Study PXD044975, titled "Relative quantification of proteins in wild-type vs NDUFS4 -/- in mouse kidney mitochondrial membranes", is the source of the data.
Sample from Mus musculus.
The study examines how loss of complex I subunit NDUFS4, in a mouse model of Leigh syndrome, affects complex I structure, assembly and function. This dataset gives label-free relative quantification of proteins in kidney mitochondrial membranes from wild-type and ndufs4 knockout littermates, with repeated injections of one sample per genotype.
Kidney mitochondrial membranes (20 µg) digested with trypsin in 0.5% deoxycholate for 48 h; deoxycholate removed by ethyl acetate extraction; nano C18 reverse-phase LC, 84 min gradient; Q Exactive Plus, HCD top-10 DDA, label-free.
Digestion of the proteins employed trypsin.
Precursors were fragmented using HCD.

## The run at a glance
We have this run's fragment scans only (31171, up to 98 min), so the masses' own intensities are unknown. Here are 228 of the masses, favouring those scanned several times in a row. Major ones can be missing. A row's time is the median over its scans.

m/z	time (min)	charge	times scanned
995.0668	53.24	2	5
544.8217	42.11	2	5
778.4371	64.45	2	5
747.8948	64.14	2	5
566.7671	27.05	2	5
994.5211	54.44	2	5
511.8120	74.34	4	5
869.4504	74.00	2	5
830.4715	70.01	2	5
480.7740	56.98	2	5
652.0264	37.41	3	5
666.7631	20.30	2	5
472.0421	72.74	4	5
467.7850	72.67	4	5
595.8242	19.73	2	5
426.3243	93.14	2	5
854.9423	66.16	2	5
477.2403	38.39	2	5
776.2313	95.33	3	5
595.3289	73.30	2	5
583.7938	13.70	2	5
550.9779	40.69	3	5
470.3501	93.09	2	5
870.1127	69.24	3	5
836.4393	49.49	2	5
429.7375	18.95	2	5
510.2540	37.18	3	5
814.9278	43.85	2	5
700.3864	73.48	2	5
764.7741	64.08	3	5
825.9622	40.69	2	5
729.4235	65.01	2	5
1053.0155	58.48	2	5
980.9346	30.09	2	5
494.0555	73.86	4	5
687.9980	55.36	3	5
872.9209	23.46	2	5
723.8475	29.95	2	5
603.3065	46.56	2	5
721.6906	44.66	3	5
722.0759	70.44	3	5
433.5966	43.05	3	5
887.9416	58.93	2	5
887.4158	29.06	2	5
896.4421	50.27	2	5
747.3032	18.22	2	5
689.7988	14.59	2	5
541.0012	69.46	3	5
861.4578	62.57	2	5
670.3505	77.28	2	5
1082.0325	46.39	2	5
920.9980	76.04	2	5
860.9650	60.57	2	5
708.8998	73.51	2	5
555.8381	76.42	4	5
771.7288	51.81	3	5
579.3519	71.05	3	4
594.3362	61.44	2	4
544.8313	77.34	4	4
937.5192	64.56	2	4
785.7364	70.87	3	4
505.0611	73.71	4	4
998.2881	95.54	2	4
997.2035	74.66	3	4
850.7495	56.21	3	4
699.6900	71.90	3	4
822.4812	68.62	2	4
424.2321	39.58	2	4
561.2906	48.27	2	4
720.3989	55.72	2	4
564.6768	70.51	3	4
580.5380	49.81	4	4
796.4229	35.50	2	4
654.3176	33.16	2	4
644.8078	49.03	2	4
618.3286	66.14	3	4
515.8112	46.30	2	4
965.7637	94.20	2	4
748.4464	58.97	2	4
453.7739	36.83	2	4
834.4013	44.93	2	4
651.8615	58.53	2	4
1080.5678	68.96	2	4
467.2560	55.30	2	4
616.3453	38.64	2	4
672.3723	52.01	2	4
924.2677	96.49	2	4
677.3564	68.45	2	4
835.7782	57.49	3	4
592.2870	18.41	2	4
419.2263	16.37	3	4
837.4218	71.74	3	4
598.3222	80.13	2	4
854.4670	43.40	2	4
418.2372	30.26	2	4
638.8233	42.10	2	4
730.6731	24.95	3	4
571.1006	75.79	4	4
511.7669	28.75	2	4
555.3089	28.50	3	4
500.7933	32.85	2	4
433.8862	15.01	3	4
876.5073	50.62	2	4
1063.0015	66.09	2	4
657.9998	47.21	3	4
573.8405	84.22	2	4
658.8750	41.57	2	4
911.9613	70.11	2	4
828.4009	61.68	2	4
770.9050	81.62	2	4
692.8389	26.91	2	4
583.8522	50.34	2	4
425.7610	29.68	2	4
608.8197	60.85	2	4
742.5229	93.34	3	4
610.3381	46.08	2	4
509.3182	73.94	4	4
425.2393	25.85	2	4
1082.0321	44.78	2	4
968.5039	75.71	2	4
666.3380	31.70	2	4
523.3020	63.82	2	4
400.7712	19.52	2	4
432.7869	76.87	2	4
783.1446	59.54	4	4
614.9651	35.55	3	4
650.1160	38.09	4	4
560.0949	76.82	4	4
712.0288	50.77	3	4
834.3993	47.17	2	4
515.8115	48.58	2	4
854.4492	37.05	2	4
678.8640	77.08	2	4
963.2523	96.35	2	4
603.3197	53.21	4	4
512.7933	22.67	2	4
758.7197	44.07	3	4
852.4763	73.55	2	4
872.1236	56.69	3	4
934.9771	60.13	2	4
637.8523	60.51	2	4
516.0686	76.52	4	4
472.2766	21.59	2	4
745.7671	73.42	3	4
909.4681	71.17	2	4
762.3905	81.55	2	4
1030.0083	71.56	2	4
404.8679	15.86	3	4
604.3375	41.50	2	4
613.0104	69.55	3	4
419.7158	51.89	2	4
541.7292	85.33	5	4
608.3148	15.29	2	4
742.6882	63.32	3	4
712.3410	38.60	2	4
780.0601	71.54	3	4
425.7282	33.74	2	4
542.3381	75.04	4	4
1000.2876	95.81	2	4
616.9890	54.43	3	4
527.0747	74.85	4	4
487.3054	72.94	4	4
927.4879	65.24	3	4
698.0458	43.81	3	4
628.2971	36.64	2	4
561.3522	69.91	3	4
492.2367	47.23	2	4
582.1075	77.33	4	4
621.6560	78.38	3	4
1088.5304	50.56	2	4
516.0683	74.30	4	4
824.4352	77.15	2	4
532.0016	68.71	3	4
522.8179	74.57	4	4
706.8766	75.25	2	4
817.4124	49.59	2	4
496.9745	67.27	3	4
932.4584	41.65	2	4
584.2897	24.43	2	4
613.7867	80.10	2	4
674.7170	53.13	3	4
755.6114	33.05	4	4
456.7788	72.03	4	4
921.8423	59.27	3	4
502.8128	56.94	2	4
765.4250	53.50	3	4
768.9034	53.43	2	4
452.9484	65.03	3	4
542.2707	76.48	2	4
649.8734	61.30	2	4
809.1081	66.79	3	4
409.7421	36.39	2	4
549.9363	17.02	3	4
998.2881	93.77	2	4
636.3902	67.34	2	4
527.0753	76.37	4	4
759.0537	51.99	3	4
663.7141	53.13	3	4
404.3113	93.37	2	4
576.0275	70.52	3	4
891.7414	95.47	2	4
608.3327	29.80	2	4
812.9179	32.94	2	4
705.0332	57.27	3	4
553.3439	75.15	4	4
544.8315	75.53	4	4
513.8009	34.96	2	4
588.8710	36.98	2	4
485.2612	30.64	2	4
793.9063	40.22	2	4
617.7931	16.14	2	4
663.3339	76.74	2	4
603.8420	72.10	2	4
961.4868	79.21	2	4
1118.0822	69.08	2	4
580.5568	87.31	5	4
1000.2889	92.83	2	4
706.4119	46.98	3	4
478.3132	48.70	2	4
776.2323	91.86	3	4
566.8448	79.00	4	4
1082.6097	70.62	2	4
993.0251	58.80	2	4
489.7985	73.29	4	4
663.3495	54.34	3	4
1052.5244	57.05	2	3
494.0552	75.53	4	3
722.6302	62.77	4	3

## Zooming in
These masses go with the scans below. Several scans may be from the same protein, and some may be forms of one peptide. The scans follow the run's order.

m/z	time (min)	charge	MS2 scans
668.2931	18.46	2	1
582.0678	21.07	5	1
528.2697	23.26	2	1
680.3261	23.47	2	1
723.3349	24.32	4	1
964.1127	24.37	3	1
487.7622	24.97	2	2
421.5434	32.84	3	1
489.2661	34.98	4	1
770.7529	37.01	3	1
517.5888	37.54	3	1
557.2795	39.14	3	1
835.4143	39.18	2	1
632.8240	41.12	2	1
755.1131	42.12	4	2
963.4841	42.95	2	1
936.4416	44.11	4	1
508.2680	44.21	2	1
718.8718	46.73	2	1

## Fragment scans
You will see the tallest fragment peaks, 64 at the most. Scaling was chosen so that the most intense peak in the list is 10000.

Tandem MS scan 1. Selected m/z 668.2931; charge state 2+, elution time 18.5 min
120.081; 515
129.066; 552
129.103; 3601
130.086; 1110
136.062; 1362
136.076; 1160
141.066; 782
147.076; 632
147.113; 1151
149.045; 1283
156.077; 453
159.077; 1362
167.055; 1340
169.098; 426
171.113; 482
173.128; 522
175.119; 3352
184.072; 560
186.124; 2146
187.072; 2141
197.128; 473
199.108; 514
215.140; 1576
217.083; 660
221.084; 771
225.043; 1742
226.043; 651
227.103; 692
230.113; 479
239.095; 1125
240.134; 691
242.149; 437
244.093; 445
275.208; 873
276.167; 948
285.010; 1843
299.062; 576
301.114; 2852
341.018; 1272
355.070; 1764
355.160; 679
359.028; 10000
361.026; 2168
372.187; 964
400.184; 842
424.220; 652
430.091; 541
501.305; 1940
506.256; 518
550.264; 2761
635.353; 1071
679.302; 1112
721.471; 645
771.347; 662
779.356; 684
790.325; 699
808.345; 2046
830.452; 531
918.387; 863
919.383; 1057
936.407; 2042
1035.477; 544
Fragment ions: 175.119 = y1 +R, 550.264 = y4 +PYD, 679.302 = y5 +E, 808.345 = y6 +E, 936.407 = y7 +Q, 1035.477 = y8 +V, 187.072 = b2 +GE, 301.114 = b3 +N, 400.184 = b4 +V, 918.387 = y7-H2O, 919.383 = y7-NH3, 159.077 = a2, 372.187 = a4, 136.076 = imm Y
Possible identities: {"GENVQEEPYDR": "99%"}
Source protein: Na(+)/H(+) exchange regulatory cofactor NHE-RF3 (Pdzk1, Q9JIL4)

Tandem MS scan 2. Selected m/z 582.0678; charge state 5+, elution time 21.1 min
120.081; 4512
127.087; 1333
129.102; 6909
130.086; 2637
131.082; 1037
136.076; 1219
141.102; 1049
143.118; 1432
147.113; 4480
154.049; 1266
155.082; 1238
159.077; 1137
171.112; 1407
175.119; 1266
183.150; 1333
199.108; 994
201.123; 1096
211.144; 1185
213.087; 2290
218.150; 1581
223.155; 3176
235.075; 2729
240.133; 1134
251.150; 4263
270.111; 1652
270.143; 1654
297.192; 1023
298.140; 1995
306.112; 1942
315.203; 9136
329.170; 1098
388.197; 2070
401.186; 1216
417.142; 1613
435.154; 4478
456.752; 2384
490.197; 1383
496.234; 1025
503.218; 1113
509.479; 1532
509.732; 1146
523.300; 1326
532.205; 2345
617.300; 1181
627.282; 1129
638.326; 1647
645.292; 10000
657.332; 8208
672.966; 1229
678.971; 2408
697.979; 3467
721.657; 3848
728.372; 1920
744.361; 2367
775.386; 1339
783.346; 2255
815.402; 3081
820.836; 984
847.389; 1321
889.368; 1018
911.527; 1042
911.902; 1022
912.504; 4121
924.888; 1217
Fragment ions: 147.113 = y1 +K, 218.150 = y2 +A, 315.203 = y3 +P, 523.300 = y5 +AH, 638.326 = y6 +D, 775.386 = y7 +H, 388.197 = y7 2+, 496.234 = y9 2+ +SE, 783.346 = y15 2+, 847.389 = y16 2+ +K, 678.971 = y19 3+ +PDE, 697.979 = y20 3+ +G, 721.657 = y21 3+ +A, 235.075 = b2 +SM[Oxidation], 306.112 = b3 +A, 435.154 = b4 +E, 532.205 = b5 +P, 645.292 = b6 +L, 744.361 = b7 +V, 815.402 = b8 +A, 129.102 = y1-H2O, 130.086 = y1-NH3, 201.123 = y2-NH3, 297.192 = y3-H2O, 417.142 = b4-H2O, 627.282 = b6-H2O, 617.300 = a6, 127.087 = int(GP-CO), 131.082 = int(SA-CO), 143.118 = int(VA-CO), 155.082 = int(GP), 159.077 = int(SA), 171.112 = int(VA), 183.150 = int(PL-CO), 211.144 = int(PL), 213.087 = int(PD), 270.111 = int(GPD), 298.140 = int(AEP)
Possible identities: {"SM[Oxidation]AEPLVAGPDEKGETSAESEHDAHPAK": "99%"}
Source protein: Na(+)/H(+) exchange regulatory cofactor NHE-RF3 (Pdzk1, Q9JIL4)

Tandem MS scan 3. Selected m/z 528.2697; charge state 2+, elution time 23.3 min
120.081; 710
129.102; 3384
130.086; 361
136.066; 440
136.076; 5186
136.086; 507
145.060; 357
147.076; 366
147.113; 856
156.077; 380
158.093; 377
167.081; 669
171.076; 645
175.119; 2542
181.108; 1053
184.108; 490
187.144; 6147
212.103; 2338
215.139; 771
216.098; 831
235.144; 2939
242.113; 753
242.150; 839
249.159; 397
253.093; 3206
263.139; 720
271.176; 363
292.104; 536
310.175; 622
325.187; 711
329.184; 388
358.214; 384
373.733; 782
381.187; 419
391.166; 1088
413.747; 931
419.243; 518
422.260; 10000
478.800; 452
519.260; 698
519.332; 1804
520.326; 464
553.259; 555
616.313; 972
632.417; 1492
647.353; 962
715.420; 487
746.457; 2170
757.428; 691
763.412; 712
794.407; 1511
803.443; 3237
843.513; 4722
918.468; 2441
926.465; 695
Fragment ions: 175.119 = y1 +R, 419.243 = y3 +MI, 647.353 = y5 +VE, 803.443 = y7 +GV, 918.468 = y8 +D, 253.093 = b2 +HD, 158.093 = y1-NH3, 271.176 = y2-NH3, 292.104 = b3-H2O, 519.260 = parent-H2O 2+
Possible identities: {"HDGVVEMIR": "99%"}
Source protein: Na(+)/H(+) exchange regulatory cofactor NHE-RF3 (Pdzk1, Q9JIL4)

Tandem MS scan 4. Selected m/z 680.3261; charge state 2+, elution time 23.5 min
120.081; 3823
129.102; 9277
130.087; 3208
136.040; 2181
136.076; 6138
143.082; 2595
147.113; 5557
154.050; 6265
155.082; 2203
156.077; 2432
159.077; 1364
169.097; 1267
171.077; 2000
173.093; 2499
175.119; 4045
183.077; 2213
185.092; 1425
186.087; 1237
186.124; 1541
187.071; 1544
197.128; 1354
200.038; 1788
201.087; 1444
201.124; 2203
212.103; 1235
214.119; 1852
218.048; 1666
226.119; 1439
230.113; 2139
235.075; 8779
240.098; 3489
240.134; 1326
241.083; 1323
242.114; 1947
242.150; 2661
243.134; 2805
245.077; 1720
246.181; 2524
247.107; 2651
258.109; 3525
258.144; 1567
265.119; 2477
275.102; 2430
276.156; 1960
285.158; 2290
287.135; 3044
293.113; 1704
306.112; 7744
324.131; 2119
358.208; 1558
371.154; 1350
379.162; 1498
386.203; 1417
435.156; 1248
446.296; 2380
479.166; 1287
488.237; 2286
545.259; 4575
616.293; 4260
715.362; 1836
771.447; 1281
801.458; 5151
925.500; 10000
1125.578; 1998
Compared with scan 2, this peptide measures about 1546.66 Da lighter. Recurring here: scan 2's b2, b3, b4 and y1.
Fragment ions: 147.113 = y1 +K, 276.156 = y2 +E, 488.237 = y4 +PD, 545.259 = y5 +G, 616.293 = y6 +A, 715.362 = y7 +V, 925.500 = y9 +PL, 1125.578 = y11 +AE, 235.075 = b2 +SM[Oxidation], 306.112 = b3 +A, 435.156 = b4 +E, 129.102 = y1-H2O, 130.087 = y1-NH3, 258.144 = y2-H2O, 171.077 = b2-CH4SO, 242.114 = b3-CH4SO, 371.154 = b4-CH4SO, 226.119 = int(AGP)
Possible identities: {"SM[Oxidation]AEPLVAGPDEK": "99%"}
Source protein: Na(+)/H(+) exchange regulatory cofactor NHE-RF3 (Pdzk1, Q9JIL4)

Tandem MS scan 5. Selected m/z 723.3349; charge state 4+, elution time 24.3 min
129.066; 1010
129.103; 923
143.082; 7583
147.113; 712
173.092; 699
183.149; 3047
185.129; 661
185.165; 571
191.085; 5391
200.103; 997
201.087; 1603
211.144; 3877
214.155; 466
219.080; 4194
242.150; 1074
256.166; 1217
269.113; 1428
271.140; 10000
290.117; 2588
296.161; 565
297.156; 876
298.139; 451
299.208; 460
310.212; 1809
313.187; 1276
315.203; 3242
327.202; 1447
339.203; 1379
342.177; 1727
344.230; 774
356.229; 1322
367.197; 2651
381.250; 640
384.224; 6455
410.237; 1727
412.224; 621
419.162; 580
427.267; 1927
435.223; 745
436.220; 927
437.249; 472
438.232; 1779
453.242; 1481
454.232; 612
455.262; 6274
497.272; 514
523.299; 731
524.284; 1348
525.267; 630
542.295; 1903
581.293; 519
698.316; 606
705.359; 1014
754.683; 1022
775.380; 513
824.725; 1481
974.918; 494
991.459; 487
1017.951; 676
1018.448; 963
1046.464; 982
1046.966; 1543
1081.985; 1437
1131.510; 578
Relative to scan 2, this peptide measures about 15.99 Da lighter. The peaks in common include scan 2's y1, y3, y5 and y7. Moved by the same mass: scan 2's b2 to 219.080, b3 to 290.117, b4 to 419.162.
Fragment ions: 147.113 = y1 +K, 315.203 = y3 +PA, 523.299 = y5 +AH, 775.380 = y7 +HD, 991.459 = y9 +SE, 1017.951 = y19 2+, 1046.464 = y20 2+ +G, 1081.985 = y21 2+ +A, 1131.510 = y22 2+ +V, 754.683 = y22 3+, 824.725 = y24 3+ +PL, 219.080 = b2 +SM, 290.117 = b3 +A, 419.162 = b4 +E, 129.103 = y1-H2O, 191.085 = a2, 298.139 = int(AEP), 310.212 = int(PLV), 381.250 = int(PLVA), 1018.448 = y19 2+ isotope, 1046.966 = y20 2+ isotope
Possible identities: {"SMAEPLVAGPDEKGETSAESEHDAHPAK": "90%"}
Source protein: Na(+)/H(+) exchange regulatory cofactor NHE-RF3 (Pdzk1, Q9JIL4)

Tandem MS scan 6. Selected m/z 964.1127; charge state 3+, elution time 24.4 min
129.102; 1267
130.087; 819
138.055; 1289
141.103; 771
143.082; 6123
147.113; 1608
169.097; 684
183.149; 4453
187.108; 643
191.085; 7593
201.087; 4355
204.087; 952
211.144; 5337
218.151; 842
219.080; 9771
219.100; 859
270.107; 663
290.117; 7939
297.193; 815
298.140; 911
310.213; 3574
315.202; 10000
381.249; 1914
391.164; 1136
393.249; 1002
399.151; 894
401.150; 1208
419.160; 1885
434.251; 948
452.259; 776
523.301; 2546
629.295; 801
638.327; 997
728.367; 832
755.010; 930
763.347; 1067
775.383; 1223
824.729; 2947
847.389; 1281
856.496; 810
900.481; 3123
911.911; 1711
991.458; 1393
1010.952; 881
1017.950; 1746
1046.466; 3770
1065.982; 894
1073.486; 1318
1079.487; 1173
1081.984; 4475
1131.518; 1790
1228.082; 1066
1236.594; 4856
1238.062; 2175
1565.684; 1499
The same neutral mass as scan 5, at another charge and at about the same time. Shared peaks include that scan's y3, y5, y7, y9, y19 2+, y20 2+, y21 2+ and y22 2+.
Fragment ions: 147.113 = y1 +K, 218.151 = y2 +A, 315.202 = y3 +P, 452.259 = y4 +H, 523.301 = y5 +A, 638.327 = y6 +D, 775.383 = y7 +H, 991.458 = y9 +SE, 1565.684 = y15, 847.389 = y16 2+ +K, 911.911 = y17 2+ +E, 1017.950 = y19 2+ +PD, 1046.466 = y20 2+ +G, 1081.984 = y21 2+ +A, 1131.518 = y22 2+ +V, 1236.594 = y24 2+ +PL, 219.080 = b2 +SM, 290.117 = b3 +A, 419.160 = b4 +E, 629.295 = b6 +PL, 728.367 = b7 +V, 129.102 = y1-H2O, 130.087 = y1-NH3, 297.193 = y3-H2O, 434.251 = y4-H2O, 1073.486 = y21-NH3 2+, 1228.082 = y24-NH3 2+, 401.150 = b4-H2O, 191.085 = a2, 391.164 = a4, 141.103 = int(PA-CO), 169.097 = int(PA), 183.149 = int(PL-CO), 201.087 = int(AE), 211.144 = int(PL), 270.107 = int(GPD), 298.140 = int(AEP), 310.213 = int(PLV), 381.249 = int(PLVA), 399.151 = int(GPDE)
Possible identities: {"SMAEPLVAGPDEKGETSAESEHDAHPAK": "99%"}
Source protein: Na(+)/H(+) exchange regulatory cofactor NHE-RF3 (Pdzk1, Q9JIL4)

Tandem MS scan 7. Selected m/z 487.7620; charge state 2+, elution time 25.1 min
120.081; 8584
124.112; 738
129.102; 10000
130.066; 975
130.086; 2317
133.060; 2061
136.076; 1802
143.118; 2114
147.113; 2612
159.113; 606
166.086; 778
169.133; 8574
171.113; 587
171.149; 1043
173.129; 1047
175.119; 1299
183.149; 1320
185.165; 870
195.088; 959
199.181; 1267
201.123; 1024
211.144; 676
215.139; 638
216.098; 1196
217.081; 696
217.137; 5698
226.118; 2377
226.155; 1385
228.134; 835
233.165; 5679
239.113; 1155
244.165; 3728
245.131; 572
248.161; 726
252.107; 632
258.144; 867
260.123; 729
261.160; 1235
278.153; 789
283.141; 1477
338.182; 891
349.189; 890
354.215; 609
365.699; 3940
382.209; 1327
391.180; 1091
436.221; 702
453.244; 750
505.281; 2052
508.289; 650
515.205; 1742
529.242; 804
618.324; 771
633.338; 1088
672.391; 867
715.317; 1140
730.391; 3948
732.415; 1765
Fragment ions: 147.113 = y1 +K, 278.153 = y2 +M, 349.189 = y3 +A, 505.281 = y5 +GV, 633.338 = y6 +Q, 730.391 = y7 +P, 365.699 = y7 2+, 245.131 = b2 +IM, 129.102 = y1-H2O, 130.086 = y1-NH3, 217.137 = a2, 228.134 = int(GVA), 283.141 = int(PQG), 382.209 = int(PQGV), 453.244 = int(PQGVA)
Possible identities: {"IMPQGVAMK": "99%"}
Source protein: Na(+)/H(+) exchange regulatory cofactor NHE-RF3 (Pdzk1, Q9JIL4)

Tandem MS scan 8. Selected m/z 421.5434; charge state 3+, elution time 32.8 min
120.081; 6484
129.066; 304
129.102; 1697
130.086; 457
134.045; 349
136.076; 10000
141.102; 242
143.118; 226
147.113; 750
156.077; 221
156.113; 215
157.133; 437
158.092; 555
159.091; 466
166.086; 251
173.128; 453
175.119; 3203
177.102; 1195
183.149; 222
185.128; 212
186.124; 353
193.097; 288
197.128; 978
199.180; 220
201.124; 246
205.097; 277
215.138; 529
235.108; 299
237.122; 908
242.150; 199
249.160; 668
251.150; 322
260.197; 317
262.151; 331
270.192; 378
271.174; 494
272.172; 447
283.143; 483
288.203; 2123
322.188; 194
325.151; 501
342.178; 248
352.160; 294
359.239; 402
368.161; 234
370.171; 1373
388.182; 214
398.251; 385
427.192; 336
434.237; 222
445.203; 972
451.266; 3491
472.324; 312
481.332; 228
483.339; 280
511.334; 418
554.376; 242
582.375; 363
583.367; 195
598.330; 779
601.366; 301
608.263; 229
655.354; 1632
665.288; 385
Fragment ions: 175.119 = y1 +R, 288.203 = y2 +L, 451.266 = y3 +Y, 598.330 = y4 +F, 655.354 = y5 +G, 186.124 = b2 +KG, 388.182 = b4 +SN[Deamidated], 445.203 = b5 +G, 608.263 = b6 +Y, 665.288 = b7 +G, 158.092 = y1-NH3, 270.192 = y2-H2O, 271.174 = y2-NH3, 434.237 = y3-NH3, 370.171 = b4-H2O, 427.192 = b5-H2O, 177.102 = int(GF-CO), 205.097 = int(GF), 368.161 = int(YGF), 120.081 = imm F, 136.076 = imm Y
Possible identities: {"KGSN[Deamidated]GYGFYLR": "98%"}
Source protein: Na(+)/H(+) exchange regulatory cofactor NHE-RF3 (Pdzk1, Q9JIL4)

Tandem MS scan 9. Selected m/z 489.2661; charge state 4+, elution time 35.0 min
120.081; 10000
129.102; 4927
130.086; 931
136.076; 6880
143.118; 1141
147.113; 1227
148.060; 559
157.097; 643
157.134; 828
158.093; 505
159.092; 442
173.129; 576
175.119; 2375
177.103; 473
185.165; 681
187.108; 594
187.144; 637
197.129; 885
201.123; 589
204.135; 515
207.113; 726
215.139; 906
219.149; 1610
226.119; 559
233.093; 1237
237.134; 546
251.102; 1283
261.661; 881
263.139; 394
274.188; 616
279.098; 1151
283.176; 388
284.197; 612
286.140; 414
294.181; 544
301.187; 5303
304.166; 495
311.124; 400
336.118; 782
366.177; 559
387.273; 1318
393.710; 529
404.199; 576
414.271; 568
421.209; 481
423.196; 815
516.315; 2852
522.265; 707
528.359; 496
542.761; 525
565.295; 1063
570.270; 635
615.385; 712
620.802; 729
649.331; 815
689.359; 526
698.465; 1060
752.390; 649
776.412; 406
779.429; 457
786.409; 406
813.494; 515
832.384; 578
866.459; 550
Fragment ions: 175.119 = y1 +R, 274.188 = y2 +V, 387.273 = y3 +L, 516.315 = y4 +E, 615.385 = y5 +V, 776.412 = y13 2+, 157.097 = b2 +GV, 304.166 = b3 +F, 620.802 = b11 2+, 158.093 = y1-NH3, 129.102 = a2, 120.081 = imm F
Possible identities: {"GVFVDKEEHAQVVELVR": "99%"}
Source protein: Na(+)/H(+) exchange regulatory cofactor NHE-RF3 (Pdzk1, Q9JIL4)

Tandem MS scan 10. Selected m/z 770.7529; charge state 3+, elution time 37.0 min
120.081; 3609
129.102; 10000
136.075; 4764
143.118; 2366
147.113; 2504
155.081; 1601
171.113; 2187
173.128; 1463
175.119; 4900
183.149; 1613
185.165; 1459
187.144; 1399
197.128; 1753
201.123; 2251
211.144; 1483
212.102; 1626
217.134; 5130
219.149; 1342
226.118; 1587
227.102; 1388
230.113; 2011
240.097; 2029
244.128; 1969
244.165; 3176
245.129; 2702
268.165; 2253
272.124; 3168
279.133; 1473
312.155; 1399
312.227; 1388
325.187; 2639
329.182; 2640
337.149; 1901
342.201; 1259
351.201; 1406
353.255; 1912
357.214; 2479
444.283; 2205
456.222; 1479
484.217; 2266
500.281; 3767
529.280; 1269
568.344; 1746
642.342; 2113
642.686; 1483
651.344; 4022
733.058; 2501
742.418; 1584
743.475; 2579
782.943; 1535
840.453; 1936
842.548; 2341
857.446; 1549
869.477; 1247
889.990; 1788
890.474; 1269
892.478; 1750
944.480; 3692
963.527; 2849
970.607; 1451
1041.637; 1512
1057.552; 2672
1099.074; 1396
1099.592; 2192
Fragment ions: 147.113 = y1 +K, 743.475 = y6, 842.548 = y7 +V, 970.607 = y8 +Q, 1041.637 = y9 +A, 782.943 = y13 2+, 840.453 = y14 2+ +D, 889.990 = y15 2+ +V, 963.527 = y16 2+ +F, 1099.074 = y19 2+ +N[Deamidated]GV, 733.058 = y19 3+, 129.102 = y1-H2O, 857.446 = b8-NH3, 201.123 = a2, 120.081 = imm F
Possible identities: {"IN[Deamidated]GVFVDKEEHAQVVELVRK": "98%"}
Source protein: Na(+)/H(+) exchange regulatory cofactor NHE-RF3 (Pdzk1, Q9JIL4)

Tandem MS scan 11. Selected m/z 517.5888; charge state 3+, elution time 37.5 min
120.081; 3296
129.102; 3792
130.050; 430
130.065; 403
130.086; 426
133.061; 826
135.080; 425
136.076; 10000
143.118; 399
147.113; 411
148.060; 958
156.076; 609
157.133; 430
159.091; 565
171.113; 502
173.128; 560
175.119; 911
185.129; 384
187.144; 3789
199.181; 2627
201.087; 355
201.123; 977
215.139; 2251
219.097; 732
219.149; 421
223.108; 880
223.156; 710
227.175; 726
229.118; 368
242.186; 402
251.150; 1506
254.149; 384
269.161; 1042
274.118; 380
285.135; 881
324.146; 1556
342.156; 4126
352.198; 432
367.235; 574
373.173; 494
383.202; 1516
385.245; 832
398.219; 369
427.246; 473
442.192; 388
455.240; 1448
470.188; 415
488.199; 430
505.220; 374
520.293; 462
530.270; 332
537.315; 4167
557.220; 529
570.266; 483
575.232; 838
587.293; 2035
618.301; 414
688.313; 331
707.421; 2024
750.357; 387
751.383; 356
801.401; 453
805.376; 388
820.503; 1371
Fragment ions: 133.061 = y1 +N, 383.202 = y3 +HL, 530.270 = y4 +F, 587.293 = y5 +G, 750.357 = y6 +Y, 227.175 = b2 +LL, 801.401 = b7, 229.118 = y2-NH3, 570.266 = y5-NH3, 199.181 = a2, 342.156 = int(GFH), 373.173 = int(KED), 398.219 = int(FHL), 455.240 = int(GFHL), 488.199 = int(KEDD), 505.220 = int(YGFH), 120.081 = imm F, 136.076 = imm Y
Possible identities: {"LLKEDDSYGFHLN": "85%"}
Source protein: Na(+)/H(+) exchange regulatory cofactor NHE-RF3 (Pdzk1, Q9JIL4)

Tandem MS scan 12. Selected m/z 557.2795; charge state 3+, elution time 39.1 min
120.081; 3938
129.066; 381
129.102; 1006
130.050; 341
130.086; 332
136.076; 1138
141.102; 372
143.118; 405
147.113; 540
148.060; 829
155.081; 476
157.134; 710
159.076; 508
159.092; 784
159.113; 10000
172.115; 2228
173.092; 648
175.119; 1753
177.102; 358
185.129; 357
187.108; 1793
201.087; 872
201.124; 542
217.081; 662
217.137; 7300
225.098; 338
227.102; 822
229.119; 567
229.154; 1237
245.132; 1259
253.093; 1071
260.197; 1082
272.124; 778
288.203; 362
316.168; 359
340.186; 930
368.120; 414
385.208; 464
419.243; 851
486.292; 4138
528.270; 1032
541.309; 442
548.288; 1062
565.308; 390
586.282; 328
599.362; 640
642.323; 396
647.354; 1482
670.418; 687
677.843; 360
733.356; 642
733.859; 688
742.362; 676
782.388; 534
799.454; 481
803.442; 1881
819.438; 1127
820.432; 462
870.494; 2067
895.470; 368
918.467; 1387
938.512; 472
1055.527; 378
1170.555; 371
Against scan 3, this peptide measures about 614.29 Da heavier. The peaks in common include that scan's y1, y3, y5, y7 and y8.
Fragment ions: 175.119 = y1 +R, 288.203 = y2 +I, 419.243 = y3 +M, 548.288 = y4 +E, 647.354 = y5 +V, 803.442 = y7 +GV, 918.467 = y8 +D, 1055.527 = y9 +H, 528.270 = y9 2+, 1170.555 = y10 +D, 642.323 = y11 2+ +L, 677.843 = y12 2+ +A, 742.362 = y13 2+ +E, 187.108 = b2 +SV, 733.356 = y13-H2O 2+, 159.113 = a2, 272.124 = int(DGV), 368.120 = int(DHD), 385.208 = int(GVVE), 733.859 = y13-H2O 2+ isotope
Possible identities: {"SVEALDHDGVVEMIR": "99%"}
Source protein: Na(+)/H(+) exchange regulatory cofactor NHE-RF3 (Pdzk1, Q9JIL4)
Probable co-eluting peptide: MIAEAIPELK/2 at m/z 557.81, with 147.113 = y1, 245.132 = b2, 260.197 = y2, 316.168 = b3, 486.292 = y4, 799.454 = y7, 870.494 = y8

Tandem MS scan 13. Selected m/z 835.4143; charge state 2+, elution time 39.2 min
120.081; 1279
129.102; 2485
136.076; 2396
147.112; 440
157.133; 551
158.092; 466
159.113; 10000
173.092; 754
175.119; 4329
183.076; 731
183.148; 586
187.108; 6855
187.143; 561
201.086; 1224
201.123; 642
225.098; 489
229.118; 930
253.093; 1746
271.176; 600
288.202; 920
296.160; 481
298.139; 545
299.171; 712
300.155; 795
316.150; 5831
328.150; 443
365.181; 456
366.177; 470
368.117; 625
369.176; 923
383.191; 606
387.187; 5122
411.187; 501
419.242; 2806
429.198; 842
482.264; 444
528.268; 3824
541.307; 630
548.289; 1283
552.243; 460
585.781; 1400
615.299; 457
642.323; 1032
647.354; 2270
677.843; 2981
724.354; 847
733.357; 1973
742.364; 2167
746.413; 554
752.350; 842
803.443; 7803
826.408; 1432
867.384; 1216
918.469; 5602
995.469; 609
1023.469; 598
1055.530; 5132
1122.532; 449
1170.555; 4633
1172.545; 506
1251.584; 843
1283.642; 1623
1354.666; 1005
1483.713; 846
The same neutral mass as scan 12, in a different charge state and at about the same time. The peaks in common include that scan's y7, y8, y9, y9 2+, y10, y11 2+, y12 2+ and y13 2+.
Fragment ions: 175.119 = y1 +R, 288.202 = y2 +I, 419.242 = y3 +M, 548.289 = y4 +E, 647.354 = y5 +V, 803.443 = y7 +GV, 918.469 = y8 +D, 1055.530 = y9 +H, 528.268 = y9 2+, 1170.555 = y10 +D, 585.781 = y10 2+, 1283.642 = y11 +L, 642.323 = y11 2+, 1354.666 = y12 +A, 677.843 = y12 2+, 1483.713 = y13 +E, 742.364 = y13 2+, 187.108 = b2 +SV, 316.150 = b3 +E, 387.187 = b4 +A, 615.299 = b6 +LD, 752.350 = b7 +H, 867.384 = b8 +D, 1023.469 = b10 +GV, 1122.532 = b11 +V, 1251.584 = b12 +E, 158.092 = y1-NH3, 271.176 = y2-NH3, 733.357 = y13-H2O 2+, 298.139 = b3-H2O, 369.176 = b4-H2O, 482.264 = b5-H2O, 159.113 = a2, 826.408 = parent-H2O 2+, 173.092 = int(EA-CO), 183.076 = int(EA-H2O), 201.086 = int(EA), 201.123 = int(VE-CO), 225.098 = int(DH-CO), 229.118 = int(VE), 253.093 = int(DH), 300.155 = int(VEA), 366.177 = int(LDH), 368.117 = int(DHD), 429.198 = int(EALD)
Possible identities: {"SVEALDHDGVVEMIR": "99%"}
Source protein: Na(+)/H(+) exchange regulatory cofactor NHE-RF3 (Pdzk1, Q9JIL4)

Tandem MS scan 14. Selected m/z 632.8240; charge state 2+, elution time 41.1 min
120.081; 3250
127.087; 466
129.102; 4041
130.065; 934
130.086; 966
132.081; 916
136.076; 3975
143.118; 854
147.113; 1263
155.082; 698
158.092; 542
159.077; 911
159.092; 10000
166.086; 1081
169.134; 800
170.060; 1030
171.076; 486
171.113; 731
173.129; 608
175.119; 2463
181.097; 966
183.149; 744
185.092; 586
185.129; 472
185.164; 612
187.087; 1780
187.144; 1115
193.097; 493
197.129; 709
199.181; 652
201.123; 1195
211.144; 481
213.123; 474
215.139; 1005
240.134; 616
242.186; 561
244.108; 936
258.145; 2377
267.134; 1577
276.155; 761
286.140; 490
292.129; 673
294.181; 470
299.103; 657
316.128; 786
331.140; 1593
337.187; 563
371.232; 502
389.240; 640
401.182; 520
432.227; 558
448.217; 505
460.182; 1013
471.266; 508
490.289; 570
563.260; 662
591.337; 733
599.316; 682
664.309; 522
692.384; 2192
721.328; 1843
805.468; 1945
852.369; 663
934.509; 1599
Fragment ions: 147.113 = y1 +K, 276.155 = y2 +E, 389.240 = y3 +L, 490.289 = y4 +T, 591.337 = y5 +T, 692.384 = y6 +T, 805.468 = y7 +I, 934.509 = y8 +E, 331.140 = b3 +SGW, 460.182 = b4 +E, 129.102 = y1-H2O, 130.086 = y1-NH3, 258.145 = y2-H2O, 371.232 = y3-H2O, 159.092 = imm W
Possible identities: {"SGWEITTTLEK": "99%"}
Source protein: Acetyl-coenzyme A thioesterase (Acot12, Q9DBK0)

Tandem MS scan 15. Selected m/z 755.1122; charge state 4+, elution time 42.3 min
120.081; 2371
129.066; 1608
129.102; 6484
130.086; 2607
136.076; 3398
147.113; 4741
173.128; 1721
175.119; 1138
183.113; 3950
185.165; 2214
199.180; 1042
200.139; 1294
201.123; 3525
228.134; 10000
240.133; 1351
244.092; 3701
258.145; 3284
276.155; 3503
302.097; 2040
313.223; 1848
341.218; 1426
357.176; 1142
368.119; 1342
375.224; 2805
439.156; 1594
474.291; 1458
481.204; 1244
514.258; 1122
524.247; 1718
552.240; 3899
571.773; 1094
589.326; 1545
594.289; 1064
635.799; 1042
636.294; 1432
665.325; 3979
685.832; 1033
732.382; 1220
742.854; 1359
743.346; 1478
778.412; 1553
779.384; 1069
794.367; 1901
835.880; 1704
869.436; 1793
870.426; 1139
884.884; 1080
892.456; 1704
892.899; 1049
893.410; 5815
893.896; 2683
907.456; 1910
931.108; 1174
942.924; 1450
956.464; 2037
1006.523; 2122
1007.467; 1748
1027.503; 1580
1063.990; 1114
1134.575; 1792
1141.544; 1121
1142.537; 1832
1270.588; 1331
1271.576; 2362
Fragment ions: 147.113 = y1 +K, 276.155 = y2 +E, 375.224 = y3 +V, 474.291 = y4 +V, 732.382 = y6 +EE, 869.436 = y7 +H, 956.464 = y8 +S, 1027.503 = y9 +A, 514.258 = y9 2+, 1142.537 = y10 +N[Deamidated], 571.773 = y10 2+, 1271.576 = y11 +E, 636.294 = y11 2+, 685.832 = y12 2+ +V, 742.854 = y13 2+ +N, 835.880 = y15 2+ +GE, 892.899 = y16 2+ +N, 129.066 = b2 +AG, 228.134 = b3 +V, 341.218 = b4 +L, 892.456 = b9, 1134.575 = b11 +IE, 129.102 = y1-H2O, 130.086 = y1-NH3, 258.145 = y2-H2O, 200.139 = a3, 313.223 = a4, 244.092 = int(EN), 302.097 = int(ADD), 368.119 = int(DDH), 439.156 = int(ADDH), 481.204 = int(DDHL)
Possible identities: {"AGVLADDHLIEVNGENVEN[Deamidated]ASHEEVVEK": "95%"}
Source protein: Na(+)/H(+) exchange regulatory cofactor NHE-RF3 (Pdzk1, Q9JIL4)

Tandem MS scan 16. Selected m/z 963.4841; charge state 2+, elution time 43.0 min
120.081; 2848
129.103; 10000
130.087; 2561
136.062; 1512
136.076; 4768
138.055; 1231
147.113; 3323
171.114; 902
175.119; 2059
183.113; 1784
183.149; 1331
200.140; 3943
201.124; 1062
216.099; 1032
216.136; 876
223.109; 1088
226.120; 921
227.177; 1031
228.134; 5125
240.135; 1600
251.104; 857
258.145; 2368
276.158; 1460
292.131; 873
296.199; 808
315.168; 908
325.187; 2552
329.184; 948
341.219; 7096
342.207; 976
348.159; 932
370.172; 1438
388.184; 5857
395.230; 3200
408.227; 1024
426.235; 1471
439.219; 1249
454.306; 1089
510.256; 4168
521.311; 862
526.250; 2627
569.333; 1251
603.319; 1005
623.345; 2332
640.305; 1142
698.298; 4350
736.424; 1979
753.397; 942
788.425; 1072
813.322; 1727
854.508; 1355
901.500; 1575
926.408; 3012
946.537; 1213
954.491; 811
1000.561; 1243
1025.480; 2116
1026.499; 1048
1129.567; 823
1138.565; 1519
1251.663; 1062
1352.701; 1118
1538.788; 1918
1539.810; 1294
Fragment ions: 147.113 = y1 +K, 276.158 = y2 +E, 439.219 = y3 +Y, 526.250 = y4 +S, 698.298 = y6 +GD, 813.322 = y7 +D, 926.408 = y8 +L, 1025.480 = y9 +V, 1138.565 = y10 +L, 1251.663 = y11 +L, 1352.701 = y12 +T, 1538.788 = y14 +SV, 216.136 = b2 +KS, 388.184 = b4 +GN[Deamidated], 788.425 = b8, 901.500 = b9 +L, 1000.561 = b10 +V, 129.103 = y1-H2O, 130.087 = y1-NH3, 258.145 = y2-H2O, 370.172 = b4-H2O, 954.491 = parent-H2O 2+, 136.076 = imm Y
Possible identities: {"KSGN[Deamidated]SVTLLVLDGDSYEK": "90%"}
Source protein: Na(+)/H(+) exchange regulatory cofactor NHE-RF3 (Pdzk1, Q9JIL4)

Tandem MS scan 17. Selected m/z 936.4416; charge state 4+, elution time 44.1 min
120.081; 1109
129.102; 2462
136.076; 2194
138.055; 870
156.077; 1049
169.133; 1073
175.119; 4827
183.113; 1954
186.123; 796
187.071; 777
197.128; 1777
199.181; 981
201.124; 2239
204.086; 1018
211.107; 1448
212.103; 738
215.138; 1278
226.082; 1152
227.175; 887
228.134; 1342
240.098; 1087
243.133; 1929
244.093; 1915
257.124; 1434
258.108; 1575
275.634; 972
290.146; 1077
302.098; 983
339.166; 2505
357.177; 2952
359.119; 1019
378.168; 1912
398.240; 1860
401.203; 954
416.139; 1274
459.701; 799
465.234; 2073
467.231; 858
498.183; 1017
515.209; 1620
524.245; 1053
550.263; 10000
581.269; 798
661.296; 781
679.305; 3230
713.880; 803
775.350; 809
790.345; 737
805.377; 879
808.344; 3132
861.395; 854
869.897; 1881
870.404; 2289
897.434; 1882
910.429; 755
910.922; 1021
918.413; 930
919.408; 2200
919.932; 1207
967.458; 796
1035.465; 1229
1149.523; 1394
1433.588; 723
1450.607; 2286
Fragment ions: 175.119 = y1 +R, 290.146 = y2 +D, 550.263 = y4 +PY, 275.634 = y4 2+, 679.305 = y5 +E, 808.344 = y6 +E, 1035.465 = y8 +VQ, 1149.523 = y9 +N, 1450.607 = y12 +N[Deamidated]GE, 357.177 = b3 +EVQ, 869.897 = b17 2+, 661.296 = y5-H2O, 459.701 = y7-H2O 2+, 1433.588 = y12-NH3, 211.107 = b2-H2O, 339.166 = b3-H2O, 524.245 = b5-H2O, 581.269 = b6-H2O, 910.429 = b18-H2O 2+, 910.922 = b18-NH3 2+, 967.458 = b19-NH3 2+, 201.124 = a2, 187.071 = int(AD), 199.181 = int(II-CO), 212.103 = int(GGP), 215.138 = int(LE-CO), 226.082 = int(EN-H2O), 227.175 = int(II), 228.134 = int(VQ), 240.098 = int(QE-H2O), 243.133 = int(LE), 244.093 = int(EN), 257.124 = int(QQ), 258.108 = int(QE), 302.098 = int(N[Deamidated]GE), 359.119 = int(NED), 416.139 = int(N[Deamidated]GEN), 136.076 = imm Y, 870.404 = b17 2+ isotope
Possible identities: {"EVQQGGPADKAGLENEDVIIEVN[Deamidated]GENVQEEPYDR via the M+1 peak": "90%"}
Source protein: Na(+)/H(+) exchange regulatory cofactor NHE-RF3 (Pdzk1, Q9JIL4)

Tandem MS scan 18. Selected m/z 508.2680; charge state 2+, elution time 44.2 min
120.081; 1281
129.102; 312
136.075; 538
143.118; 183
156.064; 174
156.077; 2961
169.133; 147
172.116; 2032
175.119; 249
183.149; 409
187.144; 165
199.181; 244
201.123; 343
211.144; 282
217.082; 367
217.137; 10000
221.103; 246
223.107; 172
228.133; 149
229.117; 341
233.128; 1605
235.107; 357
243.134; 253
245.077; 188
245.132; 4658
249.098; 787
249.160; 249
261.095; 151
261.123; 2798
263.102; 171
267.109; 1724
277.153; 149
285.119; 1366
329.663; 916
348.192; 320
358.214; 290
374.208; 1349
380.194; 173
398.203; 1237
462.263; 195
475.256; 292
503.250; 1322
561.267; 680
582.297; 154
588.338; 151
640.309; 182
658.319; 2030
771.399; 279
Fragment ions: 156.077 = y1 +H, 285.119 = y2 +E, 398.203 = y3 +I, 561.267 = y4 +Y, 658.319 = y5 +P, 329.663 = y5 2+, 771.399 = y6 +I, 245.132 = b2 +ML, 358.214 = b3 +I, 267.109 = y2-H2O, 380.194 = y3-H2O, 640.309 = y5-H2O, 217.137 = a2, 183.149 = int(IP-CO), 211.144 = int(IP), 233.128 = int(PY-CO), 243.134 = int(IE), 249.160 = int(YI-CO), 261.123 = int(PY), 277.153 = int(YI), 374.208 = int(IPY), 503.250 = int(PYIE), 136.075 = imm Y
Possible identities: {"MLIPYIEH": "99%"}
Source protein: Ubiquinone biosynthesis protein COQ9, mitochondrial (Coq9, Q8K1Z0)

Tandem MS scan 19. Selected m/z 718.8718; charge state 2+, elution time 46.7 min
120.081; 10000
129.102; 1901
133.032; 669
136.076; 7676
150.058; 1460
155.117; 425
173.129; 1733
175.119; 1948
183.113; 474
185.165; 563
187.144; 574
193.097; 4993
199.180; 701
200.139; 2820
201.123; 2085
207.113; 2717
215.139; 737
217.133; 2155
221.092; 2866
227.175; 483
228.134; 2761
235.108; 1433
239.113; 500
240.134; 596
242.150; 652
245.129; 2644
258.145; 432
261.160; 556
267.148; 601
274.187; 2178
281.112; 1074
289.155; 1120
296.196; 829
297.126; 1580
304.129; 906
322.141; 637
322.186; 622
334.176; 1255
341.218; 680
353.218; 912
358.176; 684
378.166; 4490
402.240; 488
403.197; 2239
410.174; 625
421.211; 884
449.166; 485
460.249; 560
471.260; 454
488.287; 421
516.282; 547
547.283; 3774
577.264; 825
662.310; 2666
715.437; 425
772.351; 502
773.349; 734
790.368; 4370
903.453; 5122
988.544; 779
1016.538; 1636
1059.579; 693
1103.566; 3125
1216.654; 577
Fragment ions: 175.119 = y1 +R, 274.187 = y2 +V, 460.249 = y4 +GE, 547.283 = y5 +S, 662.310 = y6 +D, 790.368 = y7 +Q, 903.453 = y8 +L, 1016.538 = y9 +L, 1103.566 = y10 +S, 1216.654 = y11 +L, 221.092 = b2 +GY, 334.176 = b3 +L, 421.211 = b4 +S, 772.351 = y7-H2O, 773.349 = y7-NH3, 403.197 = b4-H2O, 516.282 = b5-H2O, 193.097 = a2, 173.129 = int(LS-CO), 183.113 = int(LS-H2O), 199.180 = int(LL-CO), 201.123 = int(LS), 227.175 = int(LL), 242.150 = int(LQ), 136.076 = imm Y
Possible identities: {"GYLSLLQDSGEVR": "99%"}
Source protein: Eukaryotic translation initiation factor 5A-1 (Eif5a, P63242)

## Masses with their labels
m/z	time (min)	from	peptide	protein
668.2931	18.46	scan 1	GENVQEEPYDR	Pdzk1
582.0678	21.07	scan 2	SM[Oxidation]AEPLVAGPDEKGETSAESEHDAHPAK	Pdzk1
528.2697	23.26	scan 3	HDGVVEMIR	Pdzk1
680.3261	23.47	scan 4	SM[Oxidation]AEPLVAGPDEK	Pdzk1
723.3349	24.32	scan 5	SMAEPLVAGPDEKGETSAESEHDAHPAK	Pdzk1
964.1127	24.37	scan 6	SMAEPLVAGPDEKGETSAESEHDAHPAK	Pdzk1
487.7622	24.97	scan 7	IMPQGVAMK	Pdzk1
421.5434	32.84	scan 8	KGSN[Deamidated]GYGFYLR	Pdzk1
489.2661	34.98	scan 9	GVFVDKEEHAQVVELVR	Pdzk1
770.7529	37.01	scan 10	IN[Deamidated]GVFVDKEEHAQVVELVRK	Pdzk1
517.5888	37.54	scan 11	LLKEDDSYGFHLN	Pdzk1
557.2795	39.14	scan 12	SVEALDHDGVVEMIR	Pdzk1
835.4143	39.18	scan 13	SVEALDHDGVVEMIR	Pdzk1
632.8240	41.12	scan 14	SGWEITTTLEK	Acot12
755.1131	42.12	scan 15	AGVLADDHLIEVNGENVEN[Deamidated]ASHEEVVEK	Pdzk1
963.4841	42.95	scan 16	KSGN[Deamidated]SVTLLVLDGDSYEK	Pdzk1
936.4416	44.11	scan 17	EVQQGGPADKAGLENEDVIIEVN[Deamidated]GENVQEEPYDR via the M+1 peak	Pdzk1
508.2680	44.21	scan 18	MLIPYIEH	Coq9
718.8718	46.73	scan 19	GYLSLLQDSGEVR	Eif5a

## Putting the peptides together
- Scans 1, 2, 3, 4, 5, 6, 7, 8, 9, 10, 11, 12, 13, 15, 16 and 17: 13 peptides of Na(+)/H(+) exchange regulatory cofactor NHE-RF3 (Pdzk1, Q9JIL4). These scans cover residues 58-94, 163-199, 248-258, 295-309, 381-393, 405-438 and 473-500 of its 519 residues.